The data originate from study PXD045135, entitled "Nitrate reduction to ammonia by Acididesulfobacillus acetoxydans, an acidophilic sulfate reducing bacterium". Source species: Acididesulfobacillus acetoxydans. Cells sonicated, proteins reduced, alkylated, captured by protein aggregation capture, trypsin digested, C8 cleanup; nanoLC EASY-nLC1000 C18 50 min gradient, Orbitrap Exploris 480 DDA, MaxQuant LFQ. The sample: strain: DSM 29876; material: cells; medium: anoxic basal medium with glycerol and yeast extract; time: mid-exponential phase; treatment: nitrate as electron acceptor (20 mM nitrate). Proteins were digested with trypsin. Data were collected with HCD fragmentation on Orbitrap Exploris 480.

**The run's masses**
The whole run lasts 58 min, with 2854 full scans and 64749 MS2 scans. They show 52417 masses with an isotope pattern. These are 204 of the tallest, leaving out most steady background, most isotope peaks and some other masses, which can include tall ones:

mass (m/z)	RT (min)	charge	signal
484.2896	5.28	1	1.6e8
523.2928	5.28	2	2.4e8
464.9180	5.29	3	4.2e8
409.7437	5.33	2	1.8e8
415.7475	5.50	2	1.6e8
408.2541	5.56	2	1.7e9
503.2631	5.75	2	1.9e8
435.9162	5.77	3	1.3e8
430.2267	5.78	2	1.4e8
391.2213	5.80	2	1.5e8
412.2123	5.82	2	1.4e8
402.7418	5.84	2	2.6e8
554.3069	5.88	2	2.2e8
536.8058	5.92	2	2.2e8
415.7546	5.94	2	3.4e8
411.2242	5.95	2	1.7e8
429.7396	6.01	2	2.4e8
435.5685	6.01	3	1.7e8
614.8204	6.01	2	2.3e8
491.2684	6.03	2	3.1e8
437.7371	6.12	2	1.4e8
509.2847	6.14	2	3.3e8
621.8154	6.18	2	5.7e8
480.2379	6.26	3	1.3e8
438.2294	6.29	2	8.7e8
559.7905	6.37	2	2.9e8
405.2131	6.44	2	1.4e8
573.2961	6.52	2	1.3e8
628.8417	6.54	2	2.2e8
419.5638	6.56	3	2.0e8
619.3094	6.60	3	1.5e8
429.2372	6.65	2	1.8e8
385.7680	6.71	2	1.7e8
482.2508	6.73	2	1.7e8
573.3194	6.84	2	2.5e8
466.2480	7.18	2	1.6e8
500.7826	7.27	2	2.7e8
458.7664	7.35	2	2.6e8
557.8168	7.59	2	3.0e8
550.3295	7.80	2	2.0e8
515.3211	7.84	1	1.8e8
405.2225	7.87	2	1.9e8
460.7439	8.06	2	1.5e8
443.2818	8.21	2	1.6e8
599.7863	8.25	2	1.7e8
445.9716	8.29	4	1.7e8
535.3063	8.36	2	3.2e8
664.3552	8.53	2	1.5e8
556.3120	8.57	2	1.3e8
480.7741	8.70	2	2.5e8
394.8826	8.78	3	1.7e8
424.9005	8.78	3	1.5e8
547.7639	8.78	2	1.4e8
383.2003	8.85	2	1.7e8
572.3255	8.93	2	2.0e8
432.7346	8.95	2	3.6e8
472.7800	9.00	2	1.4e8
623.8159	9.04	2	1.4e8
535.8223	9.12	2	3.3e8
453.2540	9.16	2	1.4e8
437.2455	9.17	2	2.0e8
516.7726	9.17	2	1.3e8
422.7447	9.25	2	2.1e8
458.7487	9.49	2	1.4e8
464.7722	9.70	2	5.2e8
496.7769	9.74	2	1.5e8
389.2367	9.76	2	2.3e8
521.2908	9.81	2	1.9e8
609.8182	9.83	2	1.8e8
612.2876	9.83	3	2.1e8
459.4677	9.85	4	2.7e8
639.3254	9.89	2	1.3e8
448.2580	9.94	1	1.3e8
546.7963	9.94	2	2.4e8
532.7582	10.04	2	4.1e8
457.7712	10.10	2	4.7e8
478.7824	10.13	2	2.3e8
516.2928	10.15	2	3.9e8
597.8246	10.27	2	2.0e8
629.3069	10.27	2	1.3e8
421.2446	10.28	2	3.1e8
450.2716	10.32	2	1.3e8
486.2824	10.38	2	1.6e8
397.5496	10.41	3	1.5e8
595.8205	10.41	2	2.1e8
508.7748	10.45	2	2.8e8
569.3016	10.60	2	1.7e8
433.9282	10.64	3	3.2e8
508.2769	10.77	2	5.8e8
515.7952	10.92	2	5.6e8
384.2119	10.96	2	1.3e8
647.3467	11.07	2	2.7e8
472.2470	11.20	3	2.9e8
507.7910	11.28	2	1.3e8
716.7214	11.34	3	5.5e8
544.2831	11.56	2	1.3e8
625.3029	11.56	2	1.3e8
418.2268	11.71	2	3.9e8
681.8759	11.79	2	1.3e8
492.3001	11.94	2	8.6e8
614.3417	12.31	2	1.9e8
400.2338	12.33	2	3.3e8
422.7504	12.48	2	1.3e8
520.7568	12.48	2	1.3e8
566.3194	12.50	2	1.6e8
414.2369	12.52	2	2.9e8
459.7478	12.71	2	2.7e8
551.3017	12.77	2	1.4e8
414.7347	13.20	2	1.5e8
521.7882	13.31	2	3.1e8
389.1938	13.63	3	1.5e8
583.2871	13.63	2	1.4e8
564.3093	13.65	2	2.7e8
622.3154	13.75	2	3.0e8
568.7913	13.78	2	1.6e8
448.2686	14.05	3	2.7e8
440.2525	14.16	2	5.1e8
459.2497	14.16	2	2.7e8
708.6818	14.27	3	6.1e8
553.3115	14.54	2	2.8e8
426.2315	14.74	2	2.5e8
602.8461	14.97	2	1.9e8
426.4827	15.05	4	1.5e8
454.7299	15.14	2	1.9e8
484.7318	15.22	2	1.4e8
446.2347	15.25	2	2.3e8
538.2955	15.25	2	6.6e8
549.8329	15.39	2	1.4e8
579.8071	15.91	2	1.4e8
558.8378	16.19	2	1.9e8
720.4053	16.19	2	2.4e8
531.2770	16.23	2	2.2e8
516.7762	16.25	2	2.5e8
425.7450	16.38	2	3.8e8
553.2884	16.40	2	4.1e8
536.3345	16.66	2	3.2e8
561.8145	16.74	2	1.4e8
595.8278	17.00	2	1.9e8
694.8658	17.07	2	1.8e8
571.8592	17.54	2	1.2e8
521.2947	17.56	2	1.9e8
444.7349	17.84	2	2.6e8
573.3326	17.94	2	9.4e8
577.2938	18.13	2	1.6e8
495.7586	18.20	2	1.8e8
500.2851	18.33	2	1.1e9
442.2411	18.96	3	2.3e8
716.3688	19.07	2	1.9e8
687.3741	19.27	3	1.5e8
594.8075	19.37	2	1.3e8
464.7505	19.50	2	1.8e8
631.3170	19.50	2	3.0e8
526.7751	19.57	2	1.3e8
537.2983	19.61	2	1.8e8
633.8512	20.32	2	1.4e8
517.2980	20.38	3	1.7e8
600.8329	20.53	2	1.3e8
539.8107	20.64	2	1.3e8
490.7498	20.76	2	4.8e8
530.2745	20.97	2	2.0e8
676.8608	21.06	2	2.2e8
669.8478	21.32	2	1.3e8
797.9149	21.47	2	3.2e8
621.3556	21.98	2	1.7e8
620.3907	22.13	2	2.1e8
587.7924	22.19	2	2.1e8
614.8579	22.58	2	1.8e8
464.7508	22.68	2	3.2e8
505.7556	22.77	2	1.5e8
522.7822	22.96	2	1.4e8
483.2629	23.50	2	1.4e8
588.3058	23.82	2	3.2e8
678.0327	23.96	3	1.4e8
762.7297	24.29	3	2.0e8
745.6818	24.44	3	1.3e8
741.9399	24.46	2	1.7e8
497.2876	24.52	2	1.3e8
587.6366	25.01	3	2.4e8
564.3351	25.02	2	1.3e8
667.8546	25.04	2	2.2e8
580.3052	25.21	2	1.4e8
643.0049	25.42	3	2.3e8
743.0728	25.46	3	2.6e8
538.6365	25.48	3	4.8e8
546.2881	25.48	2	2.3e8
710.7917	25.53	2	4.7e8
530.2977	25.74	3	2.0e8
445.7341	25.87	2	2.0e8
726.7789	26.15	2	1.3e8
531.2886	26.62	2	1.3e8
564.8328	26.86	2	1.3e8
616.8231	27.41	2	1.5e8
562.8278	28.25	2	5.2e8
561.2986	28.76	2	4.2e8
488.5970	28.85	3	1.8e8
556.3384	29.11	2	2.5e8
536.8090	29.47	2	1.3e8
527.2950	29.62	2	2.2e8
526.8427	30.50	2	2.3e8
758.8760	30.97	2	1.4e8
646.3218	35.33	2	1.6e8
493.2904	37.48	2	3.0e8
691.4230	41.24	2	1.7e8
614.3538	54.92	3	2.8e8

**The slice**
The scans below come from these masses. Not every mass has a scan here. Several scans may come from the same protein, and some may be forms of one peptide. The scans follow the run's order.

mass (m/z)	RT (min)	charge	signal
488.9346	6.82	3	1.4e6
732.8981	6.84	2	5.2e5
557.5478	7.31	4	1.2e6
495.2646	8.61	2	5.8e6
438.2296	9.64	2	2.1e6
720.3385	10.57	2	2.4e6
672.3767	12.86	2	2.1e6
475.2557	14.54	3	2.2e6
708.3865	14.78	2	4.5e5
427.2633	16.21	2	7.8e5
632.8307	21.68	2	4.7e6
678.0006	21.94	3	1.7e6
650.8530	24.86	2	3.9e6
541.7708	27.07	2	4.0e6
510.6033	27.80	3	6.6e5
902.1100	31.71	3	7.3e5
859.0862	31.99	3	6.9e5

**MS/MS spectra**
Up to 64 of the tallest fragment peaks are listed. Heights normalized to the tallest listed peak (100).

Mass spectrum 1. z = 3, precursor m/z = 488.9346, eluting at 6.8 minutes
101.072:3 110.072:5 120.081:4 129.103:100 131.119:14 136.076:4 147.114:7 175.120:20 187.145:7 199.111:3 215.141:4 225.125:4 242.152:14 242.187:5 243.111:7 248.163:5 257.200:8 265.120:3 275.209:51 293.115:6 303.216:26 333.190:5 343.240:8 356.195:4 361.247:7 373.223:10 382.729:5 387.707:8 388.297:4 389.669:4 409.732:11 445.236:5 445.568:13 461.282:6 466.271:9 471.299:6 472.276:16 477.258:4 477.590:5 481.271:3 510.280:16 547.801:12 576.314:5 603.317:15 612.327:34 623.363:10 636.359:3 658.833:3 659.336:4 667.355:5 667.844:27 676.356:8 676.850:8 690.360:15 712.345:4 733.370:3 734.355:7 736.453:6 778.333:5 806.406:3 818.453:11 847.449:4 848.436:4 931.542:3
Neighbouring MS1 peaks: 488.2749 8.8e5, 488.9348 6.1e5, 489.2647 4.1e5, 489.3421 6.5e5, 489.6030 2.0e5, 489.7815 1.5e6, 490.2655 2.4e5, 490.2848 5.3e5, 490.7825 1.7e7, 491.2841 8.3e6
Fragment annotation: [(175.120, "y1 +R"), (333.190, "y3 +TG"), (461.282, "y4 +K"), (576.314, "y5 +D"), (690.360, "y6 +N"), (818.453, "y7 +K"), (409.732, "y7^2"), (931.542, "y8 +I"), (466.271, "y8^2"), (547.801, "y9^2 +Y"), (612.327, "y10^2 +E"), (676.356, "y11^2 +Q"), (242.152, "b2 +LQ"), (603.317, "y10-H2O^2"), (667.355, "y11-H2O^2"), (667.844, "y11-NH3^2"), (225.125, "b2-NH3"), (101.072, "imm. Q"), (136.076, "imm. Y")]
Peptide: LQEYIKNDKTGR
P(correct): 99%
Lower-ranked matches: nothing close
Probable second peptide in the scan: GGQLIHPTR (2+, m/z 489.78): b3 243.111, b4 356.195, y3 373.223, y4 510.280, y5 623.363, y6 736.453

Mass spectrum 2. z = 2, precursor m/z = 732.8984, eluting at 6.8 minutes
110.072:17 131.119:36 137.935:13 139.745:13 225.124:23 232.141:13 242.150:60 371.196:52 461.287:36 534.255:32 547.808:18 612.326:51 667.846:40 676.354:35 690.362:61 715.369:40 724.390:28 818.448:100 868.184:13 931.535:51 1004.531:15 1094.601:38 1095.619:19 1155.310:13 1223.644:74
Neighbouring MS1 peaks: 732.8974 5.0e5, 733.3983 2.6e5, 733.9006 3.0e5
Same neutral mass as scan 1, at another charge and at about the same time. Shared peaks include scan 1's b2, y4, y6, y7, y8, y9^2, y10^2 and y11^2.
Fragment annotation: [(232.141, "y2 +GR"), (461.287, "y4 +KT"), (690.362, "y6 +ND"), (818.448, "y7 +K"), (931.535, "y8 +I"), (1094.601, "y9 +Y"), (547.808, "y9^2"), (1223.644, "y10 +E"), (612.326, "y10^2"), (676.354, "y11^2 +Q"), (242.150, "b2 +LQ"), (371.196, "b3 +E"), (534.255, "b4 +Y"), (667.846, "y11-NH3^2"), (225.124, "b2-NH3"), (724.390, "precursor-NH3^2")]
Peptide: LQEYIKNDKTGR
P(correct): 99%
Lower-ranked matches: nothing close

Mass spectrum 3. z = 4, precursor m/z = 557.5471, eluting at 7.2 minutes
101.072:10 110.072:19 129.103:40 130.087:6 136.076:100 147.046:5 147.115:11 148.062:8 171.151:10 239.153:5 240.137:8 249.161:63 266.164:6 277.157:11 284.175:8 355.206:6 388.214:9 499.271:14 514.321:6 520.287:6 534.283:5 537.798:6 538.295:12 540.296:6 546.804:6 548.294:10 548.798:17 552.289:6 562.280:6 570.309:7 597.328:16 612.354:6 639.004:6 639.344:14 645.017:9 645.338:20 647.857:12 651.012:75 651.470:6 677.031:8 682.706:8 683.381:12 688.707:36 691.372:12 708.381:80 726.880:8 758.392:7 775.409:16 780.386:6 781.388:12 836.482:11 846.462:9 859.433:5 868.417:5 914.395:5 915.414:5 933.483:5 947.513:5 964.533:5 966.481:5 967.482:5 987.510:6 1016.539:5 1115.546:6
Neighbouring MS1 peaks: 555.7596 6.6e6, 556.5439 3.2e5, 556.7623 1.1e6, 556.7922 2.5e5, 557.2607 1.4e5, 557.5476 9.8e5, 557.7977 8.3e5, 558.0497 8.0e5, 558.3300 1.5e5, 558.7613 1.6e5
Fragment annotation: [(147.115, "y1 +K"), (284.175, "y2 +H"), (355.206, "y3 +A"), (540.296, "y5 +NA"), (708.381, "y7 +PA"), (836.482, "y8 +K"), (964.533, "y9 +Q"), (546.804, "y10^2 +Q"), (597.328, "y11^2 +T"), (647.857, "y12^2 +T"), (691.372, "y13^2 +S"), (726.880, "y14^2 +A"), (651.012, "y18^3"), (688.707, "y19^3 +I"), (277.157, "b2 +YI"), (775.409, "b6"), (388.214, "b6^2"), (846.462, "b7 +A"), (933.483, "b8 +S"), (129.103, "y1-H2O"), (130.087, "y1-NH3"), (266.164, "y2-H2O"), (947.513, "y9-NH3"), (538.295, "y10-NH3^2"), (639.344, "y12-NH3^2"), (967.482, "y18-NH3^2"), (758.392, "b6-NH3"), (1016.539, "b9-H2O"), (249.161, "a2"), (499.271, "internal NRLD"), (562.280, "internal PANAAH"), (101.072, "imm. Q"), (110.072, "imm. H"), (136.076, "imm. Y")]
Peptide: YINRLDASTTQQKPANAAHK
P(correct): 99%
Lower-ranked matches: nothing close

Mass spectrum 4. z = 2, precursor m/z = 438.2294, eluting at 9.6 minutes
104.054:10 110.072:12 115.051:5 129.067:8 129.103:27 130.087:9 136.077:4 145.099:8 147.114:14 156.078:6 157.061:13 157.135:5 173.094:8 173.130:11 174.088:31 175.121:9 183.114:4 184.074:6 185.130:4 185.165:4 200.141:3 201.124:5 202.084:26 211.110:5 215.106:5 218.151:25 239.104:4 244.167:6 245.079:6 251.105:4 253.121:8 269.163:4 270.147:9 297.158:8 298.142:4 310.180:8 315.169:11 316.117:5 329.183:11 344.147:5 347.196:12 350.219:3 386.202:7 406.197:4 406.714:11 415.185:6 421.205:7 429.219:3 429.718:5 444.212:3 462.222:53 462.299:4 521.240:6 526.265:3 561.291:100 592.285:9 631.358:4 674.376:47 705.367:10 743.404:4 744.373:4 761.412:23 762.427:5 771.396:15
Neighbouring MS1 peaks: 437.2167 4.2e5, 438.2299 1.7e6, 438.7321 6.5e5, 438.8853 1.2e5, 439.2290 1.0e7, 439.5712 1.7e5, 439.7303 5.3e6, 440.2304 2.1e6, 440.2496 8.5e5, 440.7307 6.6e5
Fragment annotation: [(147.114, "y1 +K"), (218.151, "y2 +A"), (347.196, "y3 +E"), (462.222, "y4 +D"), (561.291, "y5 +V"), (674.376, "y6 +L"), (761.412, "y7 +S"), (202.084, "b2 +NS"), (315.169, "b3 +L"), (129.103, "y1-H2O"), (130.087, "y1-NH3"), (200.141, "y2-H2O"), (201.124, "y2-NH3"), (329.183, "y3-H2O"), (444.212, "y4-H2O"), (743.404, "y7-H2O"), (184.074, "b2-H2O"), (297.158, "b3-H2O"), (298.142, "b3-NH3"), (174.088, "a2"), (429.718, "precursor-NH3^2"), (215.106, "internal VD"), (245.079, "internal DE"), (316.117, "internal DEA"), (344.147, "internal VDE"), (415.185, "internal VDEA")]
Peptide: NSLVDEAK
P(correct): 99%
Lower-ranked matches: nothing close

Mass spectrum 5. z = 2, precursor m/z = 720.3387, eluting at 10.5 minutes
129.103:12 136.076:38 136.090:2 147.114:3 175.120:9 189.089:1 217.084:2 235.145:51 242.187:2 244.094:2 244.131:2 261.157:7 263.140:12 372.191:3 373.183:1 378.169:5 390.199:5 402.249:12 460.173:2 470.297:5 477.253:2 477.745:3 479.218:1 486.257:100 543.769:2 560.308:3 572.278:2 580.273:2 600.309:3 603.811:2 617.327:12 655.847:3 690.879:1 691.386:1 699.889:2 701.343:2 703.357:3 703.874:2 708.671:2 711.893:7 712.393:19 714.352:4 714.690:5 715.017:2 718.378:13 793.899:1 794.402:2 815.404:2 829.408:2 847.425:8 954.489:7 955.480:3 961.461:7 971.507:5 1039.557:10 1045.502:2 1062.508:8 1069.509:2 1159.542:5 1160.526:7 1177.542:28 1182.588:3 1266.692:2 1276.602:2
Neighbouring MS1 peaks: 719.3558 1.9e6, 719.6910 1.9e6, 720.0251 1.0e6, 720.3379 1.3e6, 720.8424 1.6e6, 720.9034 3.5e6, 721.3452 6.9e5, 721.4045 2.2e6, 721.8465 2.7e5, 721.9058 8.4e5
Fragment annotation: [(147.114, "y1 +K"), (261.157, "y2 +N"), (390.199, "y3 +E"), (560.308, "y5 +GI"), (617.327, "y6 +G"), (718.378, "y7 +T"), (847.425, "y8 +E"), (961.461, "y9 +N"), (1062.508, "y10 +T"), (1177.542, "y11 +D"), (1276.602, "y12 +V"), (263.140, "b2 +YV"), (378.169, "b3 +D"), (479.218, "b4 +T"), (129.103, "y1-H2O"), (244.131, "y2-NH3"), (372.191, "y3-H2O"), (486.257, "y4-NH3"), (600.309, "y6-NH3"), (701.343, "y7-NH3"), (829.408, "y8-H2O"), (1159.542, "y11-H2O"), (1160.526, "y11-NH3"), (580.273, "y11-H2O^2"), (235.145, "a2"), (189.089, "internal DT-CO"), (217.084, "internal DT"), (244.094, "internal NE"), (460.173, "internal DTNE"), (136.076, "imm. Y")]
Peptide: YVDTNETGGIENK
P(correct): 99%
Lower-ranked matches: nothing close

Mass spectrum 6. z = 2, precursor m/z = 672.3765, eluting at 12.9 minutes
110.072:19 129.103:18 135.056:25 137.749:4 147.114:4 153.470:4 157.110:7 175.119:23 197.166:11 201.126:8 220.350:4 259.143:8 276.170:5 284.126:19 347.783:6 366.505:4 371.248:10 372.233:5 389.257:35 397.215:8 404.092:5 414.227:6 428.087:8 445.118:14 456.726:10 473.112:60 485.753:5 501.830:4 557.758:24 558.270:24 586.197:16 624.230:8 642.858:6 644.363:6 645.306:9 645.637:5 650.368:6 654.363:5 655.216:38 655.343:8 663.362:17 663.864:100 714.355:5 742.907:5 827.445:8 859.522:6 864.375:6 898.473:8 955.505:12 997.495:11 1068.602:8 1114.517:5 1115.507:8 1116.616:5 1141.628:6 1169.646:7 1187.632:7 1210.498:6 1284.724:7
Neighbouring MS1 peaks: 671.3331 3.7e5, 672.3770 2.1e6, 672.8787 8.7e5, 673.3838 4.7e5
Fragment annotation: [(175.119, "y1 +R"), (276.170, "y2 +T"), (389.257, "y3 +I"), (859.522, "y9"), (1116.616, "y11 +QE"), (1187.632, "y12 +A"), (714.355, "b7"), (827.445, "b8 +L"), (414.227, "b8^2"), (898.473, "b9 +A"), (955.505, "b10 +G"), (1068.602, "b11 +I"), (1169.646, "b12 +T"), (157.110, "y1-H2O"), (259.143, "y2-NH3"), (371.248, "y3-H2O"), (372.233, "y3-NH3"), (663.362, "precursor-H2O^2"), (663.864, "precursor-NH3^2")]
Peptide: RAQESAALAGITR
P(correct): 99%
Lower-ranked matches: nothing close

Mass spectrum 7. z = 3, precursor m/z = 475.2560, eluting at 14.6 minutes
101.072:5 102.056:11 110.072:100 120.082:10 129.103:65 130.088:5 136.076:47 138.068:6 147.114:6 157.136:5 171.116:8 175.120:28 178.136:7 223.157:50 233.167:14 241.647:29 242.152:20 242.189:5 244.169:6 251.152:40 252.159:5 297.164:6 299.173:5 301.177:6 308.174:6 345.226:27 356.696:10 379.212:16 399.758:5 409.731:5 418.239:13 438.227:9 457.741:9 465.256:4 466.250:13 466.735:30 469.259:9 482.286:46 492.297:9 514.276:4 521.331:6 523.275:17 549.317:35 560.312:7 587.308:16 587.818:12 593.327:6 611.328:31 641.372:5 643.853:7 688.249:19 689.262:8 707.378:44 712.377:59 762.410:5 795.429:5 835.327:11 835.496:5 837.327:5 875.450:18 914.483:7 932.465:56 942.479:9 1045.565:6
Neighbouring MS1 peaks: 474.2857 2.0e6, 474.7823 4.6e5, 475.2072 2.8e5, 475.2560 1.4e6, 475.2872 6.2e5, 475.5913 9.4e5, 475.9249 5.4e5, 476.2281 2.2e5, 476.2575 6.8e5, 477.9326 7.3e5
Fragment annotation: [(175.120, "y1 +R"), (345.226, "y3 +GL"), (482.286, "y4 +H"), (241.647, "y4^2"), (611.328, "y5 +E"), (875.450, "y7 +YT"), (438.227, "y7^2"), (932.465, "y8 +G"), (466.735, "y8^2"), (523.275, "y9^2 +I"), (587.308, "y11^2 +GA"), (643.853, "y12^2 +L"), (251.152, "b2 +HL"), (308.174, "b3 +G"), (379.212, "b4 +A"), (492.297, "b5 +I"), (549.317, "b6 +G"), (712.377, "b7 +Y"), (356.696, "b7^2"), (942.479, "b9 +TE"), (465.256, "y4-NH3"), (593.327, "y5-H2O"), (297.164, "y5-H2O^2"), (514.276, "y9-H2O^2"), (795.429, "b8-H2O"), (223.157, "a2"), (914.483, "a9"), (469.259, "precursor-H2O^3"), (171.116, "internal LG"), (242.152, "internal LGA"), (299.173, "internal GAIG"), (102.056, "imm. E"), (110.072, "imm. H"), (136.076, "imm. Y")]
Peptide: HLGAIGYTEHGLR
P(correct): 99%
Lower-ranked matches: nothing close

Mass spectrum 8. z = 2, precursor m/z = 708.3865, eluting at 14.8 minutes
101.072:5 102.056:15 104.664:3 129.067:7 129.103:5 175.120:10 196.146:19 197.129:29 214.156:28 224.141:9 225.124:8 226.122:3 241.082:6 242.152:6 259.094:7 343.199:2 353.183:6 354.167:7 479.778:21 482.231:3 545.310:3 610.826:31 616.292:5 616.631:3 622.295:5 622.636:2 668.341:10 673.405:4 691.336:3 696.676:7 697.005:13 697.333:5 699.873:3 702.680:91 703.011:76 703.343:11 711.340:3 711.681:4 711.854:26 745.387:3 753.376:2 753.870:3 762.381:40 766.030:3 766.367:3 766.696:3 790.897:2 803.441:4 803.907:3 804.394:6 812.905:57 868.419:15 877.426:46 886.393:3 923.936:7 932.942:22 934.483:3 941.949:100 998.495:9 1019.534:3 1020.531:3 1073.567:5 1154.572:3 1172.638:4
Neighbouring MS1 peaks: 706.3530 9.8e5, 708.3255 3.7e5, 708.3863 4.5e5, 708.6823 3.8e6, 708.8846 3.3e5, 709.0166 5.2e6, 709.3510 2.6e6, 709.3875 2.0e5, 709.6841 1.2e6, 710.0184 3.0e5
Fragment annotation: [(175.120, "y1 +R"), (745.387, "y6"), (1073.567, "y9 +NTL"), (1172.638, "y10 +V"), (343.199, "b3 +DKV"), (226.122, "b2-H2O"), (699.873, "precursor-NH3^2"), (101.072, "imm. Q"), (102.056, "imm. E")]
Peptide: DKVNTLQEAELR
P(correct): 80%
Lower-ranked matches: KDVNTLQEAELR (confidence 10%)
The peaks leave doubt about the order of one residue pair.

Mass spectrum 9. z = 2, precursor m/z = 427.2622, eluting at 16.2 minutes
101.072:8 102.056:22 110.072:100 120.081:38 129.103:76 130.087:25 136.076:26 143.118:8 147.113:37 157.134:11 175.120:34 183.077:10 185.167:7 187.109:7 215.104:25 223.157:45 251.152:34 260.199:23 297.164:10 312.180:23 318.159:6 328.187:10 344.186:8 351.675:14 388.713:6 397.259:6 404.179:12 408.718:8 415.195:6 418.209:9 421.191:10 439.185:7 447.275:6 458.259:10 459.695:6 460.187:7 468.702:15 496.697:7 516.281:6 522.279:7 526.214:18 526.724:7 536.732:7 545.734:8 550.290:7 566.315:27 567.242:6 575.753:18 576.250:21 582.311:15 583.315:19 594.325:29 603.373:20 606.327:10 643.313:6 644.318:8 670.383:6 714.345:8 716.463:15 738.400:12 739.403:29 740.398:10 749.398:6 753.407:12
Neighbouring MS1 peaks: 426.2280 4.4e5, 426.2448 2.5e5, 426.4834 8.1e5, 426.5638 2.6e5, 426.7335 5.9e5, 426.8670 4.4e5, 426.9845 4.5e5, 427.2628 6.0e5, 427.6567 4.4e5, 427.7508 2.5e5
Fragment annotation: [(147.113, "y1 +K"), (260.199, "y2 +L"), (603.373, "y5 +TLE"), (716.463, "y6 +I"), (251.152, "b2 +HI"), (594.325, "b5 +TLE"), (129.103, "y1-H2O"), (130.087, "y1-NH3"), (447.275, "b4-H2O"), (223.157, "a2"), (344.186, "internal TLE"), (102.056, "imm. E"), (110.072, "imm. H")]
Peptide: HITLELK
P(correct): 90%
Lower-ranked matches: nothing close

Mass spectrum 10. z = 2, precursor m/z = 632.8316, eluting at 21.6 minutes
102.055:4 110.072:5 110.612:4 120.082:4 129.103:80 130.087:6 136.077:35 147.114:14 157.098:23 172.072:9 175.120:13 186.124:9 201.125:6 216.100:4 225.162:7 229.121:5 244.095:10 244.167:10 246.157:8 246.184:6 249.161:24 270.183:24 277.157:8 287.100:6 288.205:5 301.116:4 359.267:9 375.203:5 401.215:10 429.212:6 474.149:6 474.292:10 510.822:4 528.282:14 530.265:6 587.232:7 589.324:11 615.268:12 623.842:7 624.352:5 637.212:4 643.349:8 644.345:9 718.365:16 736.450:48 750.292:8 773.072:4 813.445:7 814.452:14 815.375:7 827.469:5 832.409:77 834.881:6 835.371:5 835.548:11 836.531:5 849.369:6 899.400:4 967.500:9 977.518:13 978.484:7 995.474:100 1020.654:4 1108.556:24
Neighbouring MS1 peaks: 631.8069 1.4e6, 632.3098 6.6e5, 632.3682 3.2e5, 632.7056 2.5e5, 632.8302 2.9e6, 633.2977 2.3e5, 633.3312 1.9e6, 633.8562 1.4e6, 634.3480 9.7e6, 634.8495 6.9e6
Fragment annotation: [(147.114, "y1 +K"), (246.184, "y2 +V"), (359.267, "y3 +L"), (474.292, "y4 +D"), (589.324, "y5 +D"), (718.365, "y6 +E"), (832.409, "y7 +N"), (995.474, "y8 +Y"), (1108.556, "y9 +I"), (157.098, "b2 +GV"), (270.183, "b3 +I"), (130.087, "y1-NH3"), (815.375, "y7-NH3"), (530.265, "b5-NH3"), (129.103, "a2"), (201.125, "internal DL-CO"), (216.100, "internal NE-CO"), (229.121, "internal DL"), (244.095, "internal NE"), (249.161, "internal IY-CO"), (277.157, "internal IY"), (474.149, "internal NEDD"), (102.055, "imm. E"), (136.077, "imm. Y")]
Peptide: GVIYNEDDLVK
P(correct): 99%
Lower-ranked matches: nothing close

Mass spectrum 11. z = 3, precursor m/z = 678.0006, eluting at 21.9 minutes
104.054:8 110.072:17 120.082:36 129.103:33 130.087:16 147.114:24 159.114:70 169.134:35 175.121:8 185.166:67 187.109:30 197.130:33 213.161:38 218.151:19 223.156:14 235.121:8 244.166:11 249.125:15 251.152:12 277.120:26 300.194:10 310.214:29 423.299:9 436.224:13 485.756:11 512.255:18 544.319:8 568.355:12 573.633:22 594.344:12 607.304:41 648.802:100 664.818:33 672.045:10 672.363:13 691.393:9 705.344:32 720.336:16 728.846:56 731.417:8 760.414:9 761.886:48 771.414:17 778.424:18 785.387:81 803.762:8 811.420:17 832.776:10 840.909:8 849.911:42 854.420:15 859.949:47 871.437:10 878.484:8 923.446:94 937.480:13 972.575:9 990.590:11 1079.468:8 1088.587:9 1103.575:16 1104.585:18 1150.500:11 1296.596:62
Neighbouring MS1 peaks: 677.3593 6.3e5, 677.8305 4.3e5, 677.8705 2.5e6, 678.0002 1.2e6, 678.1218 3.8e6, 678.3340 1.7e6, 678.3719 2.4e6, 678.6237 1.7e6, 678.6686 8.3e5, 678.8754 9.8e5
Fragment annotation: [(175.121, "y1 +R"), (871.437, "y7"), (436.224, "y7^2"), (485.756, "y8^2 +V"), (607.304, "y10^2 +NE"), (664.818, "y11^2 +D"), (728.846, "y12^2 +Q"), (785.387, "y13^2 +L"), (849.911, "y14^2 +E"), (923.446, "y15^2 +F"), (187.109, "b2 +SV"), (854.420, "y7-NH3"), (720.336, "y12-NH3^2"), (840.909, "y14-H2O^2"), (159.114, "a2"), (120.082, "imm. F")]
Peptide: SVFELQDNEVPNEERAR
P(correct): 99%
Lower-ranked matches: nothing close

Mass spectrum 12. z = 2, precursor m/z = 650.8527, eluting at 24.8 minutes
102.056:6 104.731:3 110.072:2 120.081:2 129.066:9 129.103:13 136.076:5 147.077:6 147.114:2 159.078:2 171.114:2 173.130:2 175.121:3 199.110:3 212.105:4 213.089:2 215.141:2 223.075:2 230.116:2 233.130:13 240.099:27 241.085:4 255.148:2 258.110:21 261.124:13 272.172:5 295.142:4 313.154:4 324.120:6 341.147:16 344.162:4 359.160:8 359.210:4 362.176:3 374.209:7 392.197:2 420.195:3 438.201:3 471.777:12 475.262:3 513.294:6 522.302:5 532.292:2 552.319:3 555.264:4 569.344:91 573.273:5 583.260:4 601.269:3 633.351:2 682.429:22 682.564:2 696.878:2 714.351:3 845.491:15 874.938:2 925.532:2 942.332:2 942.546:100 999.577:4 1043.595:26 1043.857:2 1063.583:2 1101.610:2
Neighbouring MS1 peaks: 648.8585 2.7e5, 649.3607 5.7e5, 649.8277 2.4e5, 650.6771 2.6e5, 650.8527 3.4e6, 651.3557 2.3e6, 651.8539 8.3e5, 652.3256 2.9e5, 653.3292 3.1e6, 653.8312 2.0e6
Fragment annotation: [(175.121, "y1 +R"), (272.172, "y2 +P"), (359.210, "y3 +S"), (569.344, "y5 +PL"), (682.429, "y6 +L"), (845.491, "y7 +Y"), (942.546, "y8 +P"), (471.777, "y8^2"), (1043.595, "y9 +T"), (522.302, "y9^2"), (258.110, "b2 +EQ"), (359.160, "b3 +T"), (255.148, "y2-NH3"), (552.319, "y5-NH3"), (513.294, "y9-H2O^2"), (240.099, "b2-H2O"), (241.085, "b2-NH3"), (341.147, "b3-H2O"), (438.201, "b4-H2O"), (601.269, "b5-H2O"), (714.351, "b6-H2O"), (102.056, "a1"), (230.116, "a2"), (171.114, "internal TP-CO"), (199.110, "internal TP"), (233.130, "internal PY-CO"), (261.124, "internal PY"), (344.162, "internal TPY-H2O"), (362.176, "internal TPY"), (374.209, "internal PYL"), (475.262, "internal TPYL"), (136.076, "imm. Y")]
Peptide: EQTPYLPLSPR
P(correct): 99%
Lower-ranked matches: nothing close

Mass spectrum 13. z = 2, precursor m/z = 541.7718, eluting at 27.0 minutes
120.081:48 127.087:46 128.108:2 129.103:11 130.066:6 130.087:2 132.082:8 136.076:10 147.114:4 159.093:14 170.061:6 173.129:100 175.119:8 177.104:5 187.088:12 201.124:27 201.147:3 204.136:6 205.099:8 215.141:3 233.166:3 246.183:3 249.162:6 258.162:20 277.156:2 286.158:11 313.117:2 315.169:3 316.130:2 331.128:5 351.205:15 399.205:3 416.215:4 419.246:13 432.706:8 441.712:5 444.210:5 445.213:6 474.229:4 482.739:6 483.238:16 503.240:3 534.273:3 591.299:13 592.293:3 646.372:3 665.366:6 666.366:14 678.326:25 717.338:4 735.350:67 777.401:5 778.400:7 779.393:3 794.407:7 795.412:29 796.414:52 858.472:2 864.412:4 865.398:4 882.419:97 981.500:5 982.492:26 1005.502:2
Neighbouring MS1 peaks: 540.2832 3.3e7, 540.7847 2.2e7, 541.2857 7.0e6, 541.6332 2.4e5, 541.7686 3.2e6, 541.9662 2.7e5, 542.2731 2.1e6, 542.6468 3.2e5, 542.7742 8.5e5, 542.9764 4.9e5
Fragment annotation: [(175.119, "y1 +R"), (419.246, "y3 +LM"), (534.273, "y4 +D"), (591.299, "y5 +G"), (678.326, "y6 +S"), (735.350, "y7 +G"), (882.419, "y8 +F"), (441.712, "y8^2"), (201.124, "b2 +SI"), (717.338, "y7-H2O"), (864.412, "y8-H2O"), (865.398, "y8-NH3"), (432.706, "y8-H2O^2"), (173.129, "a2"), (177.104, "internal FG-CO"), (205.099, "internal FG"), (120.081, "imm. F")]
Peptide: SIFGSGDLMR
P(correct): 99%
Lower-ranked matches: nothing close

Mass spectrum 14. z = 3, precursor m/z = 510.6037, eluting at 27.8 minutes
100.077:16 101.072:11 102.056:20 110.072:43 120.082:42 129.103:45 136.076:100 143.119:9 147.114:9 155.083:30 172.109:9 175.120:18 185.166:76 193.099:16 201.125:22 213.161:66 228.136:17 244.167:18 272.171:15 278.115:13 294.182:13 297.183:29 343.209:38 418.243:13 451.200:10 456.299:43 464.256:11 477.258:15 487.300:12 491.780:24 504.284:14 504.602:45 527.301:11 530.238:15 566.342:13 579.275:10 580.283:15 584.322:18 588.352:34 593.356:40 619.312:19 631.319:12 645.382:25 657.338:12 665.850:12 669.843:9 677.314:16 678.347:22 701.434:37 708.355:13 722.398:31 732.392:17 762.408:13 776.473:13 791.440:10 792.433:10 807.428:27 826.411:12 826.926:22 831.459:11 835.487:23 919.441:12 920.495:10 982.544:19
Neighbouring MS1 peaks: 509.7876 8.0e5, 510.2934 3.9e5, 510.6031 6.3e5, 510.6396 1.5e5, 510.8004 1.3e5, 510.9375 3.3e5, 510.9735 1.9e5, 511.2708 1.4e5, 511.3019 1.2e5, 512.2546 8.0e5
Fragment annotation: [(175.120, "y1 +R"), (272.171, "y2 +P"), (343.209, "y3 +A"), (172.109, "y3^2"), (456.299, "y4 +L"), (593.356, "y5 +H"), (297.183, "y5^2"), (722.398, "y6 +E"), (835.487, "y7 +L"), (418.243, "y7^2"), (982.544, "y8 +F"), (491.780, "y8^2"), (527.301, "y9^2 +A"), (584.322, "y10^2 +N"), (665.850, "y11^2 +Y"), (678.347, "b12^2"), (657.338, "y11-NH3^2"), (530.238, "b5-H2O"), (677.314, "b6-H2O"), (919.441, "b8-H2O"), (669.843, "b12-NH3^2"), (101.072, "a1"), (504.602, "precursor-H2O^3"), (278.115, "internal YN"), (102.056, "imm. E"), (110.072, "imm. H"), (120.082, "imm. F"), (136.076, "imm. Y")]
Peptide: QAYNAFLEHLAPR
P(correct): 99%
Lower-ranked matches: nothing close

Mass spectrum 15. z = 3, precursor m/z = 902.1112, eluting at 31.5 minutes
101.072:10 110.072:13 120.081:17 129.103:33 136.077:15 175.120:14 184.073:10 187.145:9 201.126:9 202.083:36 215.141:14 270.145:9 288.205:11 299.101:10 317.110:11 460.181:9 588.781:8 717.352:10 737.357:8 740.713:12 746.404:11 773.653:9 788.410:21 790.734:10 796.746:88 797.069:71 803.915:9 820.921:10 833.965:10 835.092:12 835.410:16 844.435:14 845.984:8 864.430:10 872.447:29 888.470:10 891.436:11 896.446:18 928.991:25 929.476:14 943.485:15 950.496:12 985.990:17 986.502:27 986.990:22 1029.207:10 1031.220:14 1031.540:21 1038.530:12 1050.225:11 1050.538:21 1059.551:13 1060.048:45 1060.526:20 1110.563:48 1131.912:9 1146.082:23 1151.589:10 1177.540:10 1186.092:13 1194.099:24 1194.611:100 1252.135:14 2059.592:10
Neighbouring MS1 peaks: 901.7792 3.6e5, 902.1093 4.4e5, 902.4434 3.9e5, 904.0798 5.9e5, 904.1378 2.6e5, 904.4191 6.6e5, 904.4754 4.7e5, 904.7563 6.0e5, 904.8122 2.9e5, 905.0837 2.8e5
Fragment annotation: [(175.120, "y1 +R"), (288.205, "y2 +L"), (788.410, "y6"), (746.404, "y12^2"), (803.915, "y13^2 +D"), (872.447, "y14^2 +H"), (928.991, "y15^2 +I"), (986.502, "y16^2 +D"), (1060.048, "y17^2 +F"), (1110.563, "y18^2 +T"), (1146.082, "y19^2 +A"), (1194.611, "y20^2 +P"), (796.746, "y20^3"), (1252.135, "y21^2 +D"), (202.083, "b2 +NS"), (317.110, "b3 +D"), (1186.092, "y20-NH3^2"), (184.073, "b2-H2O"), (299.101, "b3-H2O"), (896.446, "precursor-NH3^3"), (110.072, "imm. H"), (120.081, "imm. F"), (136.077, "imm. Y")]
Peptide: NSDPATFDIHDRVN(deam)YAVEHSFLR
P(correct): 35%
Lower-ranked matches: another sequence or form (confidence 65%)

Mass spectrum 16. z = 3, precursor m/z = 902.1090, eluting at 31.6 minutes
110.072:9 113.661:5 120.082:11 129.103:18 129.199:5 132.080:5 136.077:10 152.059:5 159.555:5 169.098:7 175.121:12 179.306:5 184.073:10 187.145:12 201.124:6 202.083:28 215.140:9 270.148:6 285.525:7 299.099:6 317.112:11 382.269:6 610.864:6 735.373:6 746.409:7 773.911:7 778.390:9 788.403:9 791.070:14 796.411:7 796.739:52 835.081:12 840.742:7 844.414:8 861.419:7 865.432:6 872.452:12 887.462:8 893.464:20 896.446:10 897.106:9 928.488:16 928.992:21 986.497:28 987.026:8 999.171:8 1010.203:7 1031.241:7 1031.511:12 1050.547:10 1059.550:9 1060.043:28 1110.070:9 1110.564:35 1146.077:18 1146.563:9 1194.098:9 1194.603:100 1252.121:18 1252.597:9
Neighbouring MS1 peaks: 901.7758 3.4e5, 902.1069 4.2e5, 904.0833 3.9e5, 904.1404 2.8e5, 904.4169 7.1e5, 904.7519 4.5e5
Fragment annotation: [(175.121, "y1 +R"), (788.403, "y6"), (887.462, "y7 +V"), (746.409, "y12^2"), (872.452, "y14^2 +HD"), (928.992, "y15^2 +I"), (986.497, "y16^2 +D"), (1060.043, "y17^2 +F"), (1110.564, "y18^2 +T"), (1146.077, "y19^2 +A"), (1194.603, "y20^2 +P"), (796.739, "y20^3"), (1252.121, "y21^2 +D"), (835.081, "y21^3"), (202.083, "b2 +NS"), (317.112, "b3 +D"), (184.073, "b2-H2O"), (299.099, "b3-H2O"), (896.446, "precursor-NH3^3"), (169.098, "internal PA"), (270.148, "internal PAT"), (110.072, "imm. H"), (120.082, "imm. F"), (136.077, "imm. Y")]
Peptide: NSDPATFDIHDRVN(deam)YAVEHSFLR
P(correct): 70%
Lower-ranked matches: another sequence or form (confidence 30%)

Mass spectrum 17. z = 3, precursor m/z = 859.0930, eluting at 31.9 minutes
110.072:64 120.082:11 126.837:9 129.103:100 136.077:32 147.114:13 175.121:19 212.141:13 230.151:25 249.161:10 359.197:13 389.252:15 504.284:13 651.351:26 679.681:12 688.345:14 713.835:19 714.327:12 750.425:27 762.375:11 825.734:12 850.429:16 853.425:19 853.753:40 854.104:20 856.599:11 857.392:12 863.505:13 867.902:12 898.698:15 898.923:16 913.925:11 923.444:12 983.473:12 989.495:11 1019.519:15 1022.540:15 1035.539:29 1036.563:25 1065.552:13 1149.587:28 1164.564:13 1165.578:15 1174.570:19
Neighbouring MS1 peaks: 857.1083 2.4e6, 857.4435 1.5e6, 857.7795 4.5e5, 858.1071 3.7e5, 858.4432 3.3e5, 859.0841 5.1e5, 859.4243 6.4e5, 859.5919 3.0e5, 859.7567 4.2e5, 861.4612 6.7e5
Fragment annotation: none made
Peptide: unknown

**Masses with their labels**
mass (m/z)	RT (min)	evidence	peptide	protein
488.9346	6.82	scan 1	LQEYIKNDKTGR	BREX system P-loop protein BrxC (A0A8S0WR72)
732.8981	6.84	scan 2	LQEYIKNDKTGR	BREX system P-loop protein BrxC (A0A8S0WR72)
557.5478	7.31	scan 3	YINRLDASTTQQKPANAAHK	Prepilin-type N-terminal cleavage/methylation domain protein (A0A8S0XBT5)
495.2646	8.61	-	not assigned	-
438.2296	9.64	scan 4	NSLVDEAK	BREX system P-loop protein BrxC (A0A8S0WR72)
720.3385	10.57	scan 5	YVDTNETGGIENK	BREX system P-loop protein BrxC (A0A8S0WR72)
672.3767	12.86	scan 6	RAQESAALAGITR	BREX system P-loop protein BrxC (A0A8S0WR72)
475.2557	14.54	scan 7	HLGAIGYTEHGLR	HD/PDEase domain protein (A0A8S0X5I9)
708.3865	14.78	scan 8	DKVNTLQEAELR (uncertain)	BREX system P-loop protein BrxC (A0A8S0WR72), if the peptide is right
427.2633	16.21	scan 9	HITLELK	HD/PDEase domain protein (A0A8S0X5I9)
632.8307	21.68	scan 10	GVIYNEDDLVK	BREX system P-loop protein BrxC (A0A8S0WR72)
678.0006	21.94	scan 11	SVFELQDNEVPNEERAR	BREX system P-loop protein BrxC (A0A8S0WR72)
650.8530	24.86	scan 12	EQTPYLPLSPR	3-keto-5-aminohexanoate cleavage enzyme (A0A8S0X569)
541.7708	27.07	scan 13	SIFGSGDLMR	BREX system P-loop protein BrxC (A0A8S0WR72)
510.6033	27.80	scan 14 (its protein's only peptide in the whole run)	QAYNAFLEHLAPR	Glycoside hydrolase superfamily (A0A8S0WLB4) (rests on one peptide)
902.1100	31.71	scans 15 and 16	NSDPATFDIHDRVN(deam)YAVEHSFLR (uncertain)	HD/PDEase domain protein (A0A8S0X5I9), if the peptide is right
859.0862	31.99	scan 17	not assigned	-

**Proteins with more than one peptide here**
- Scans 1, 2, 4, 5, 6, 10, 11 and 13: 7 peptides of BREX system P-loop protein BrxC (DEACI_0022, A0A8S0WR72). These scans cover residues 159-166, 645-656, 727-736, 763-775, 920-936, 955-967 and 1182-1192 of its 1400 residues. Scan 8 may belong here too.
- Scans 7 and 9: 2 peptides of HD/PDEase domain protein (DEACI_2357, A0A8S0X5I9). These scans cover residues 25-37 and 172-178 of its 221 residues. Scans 15 and 16 may belong here too.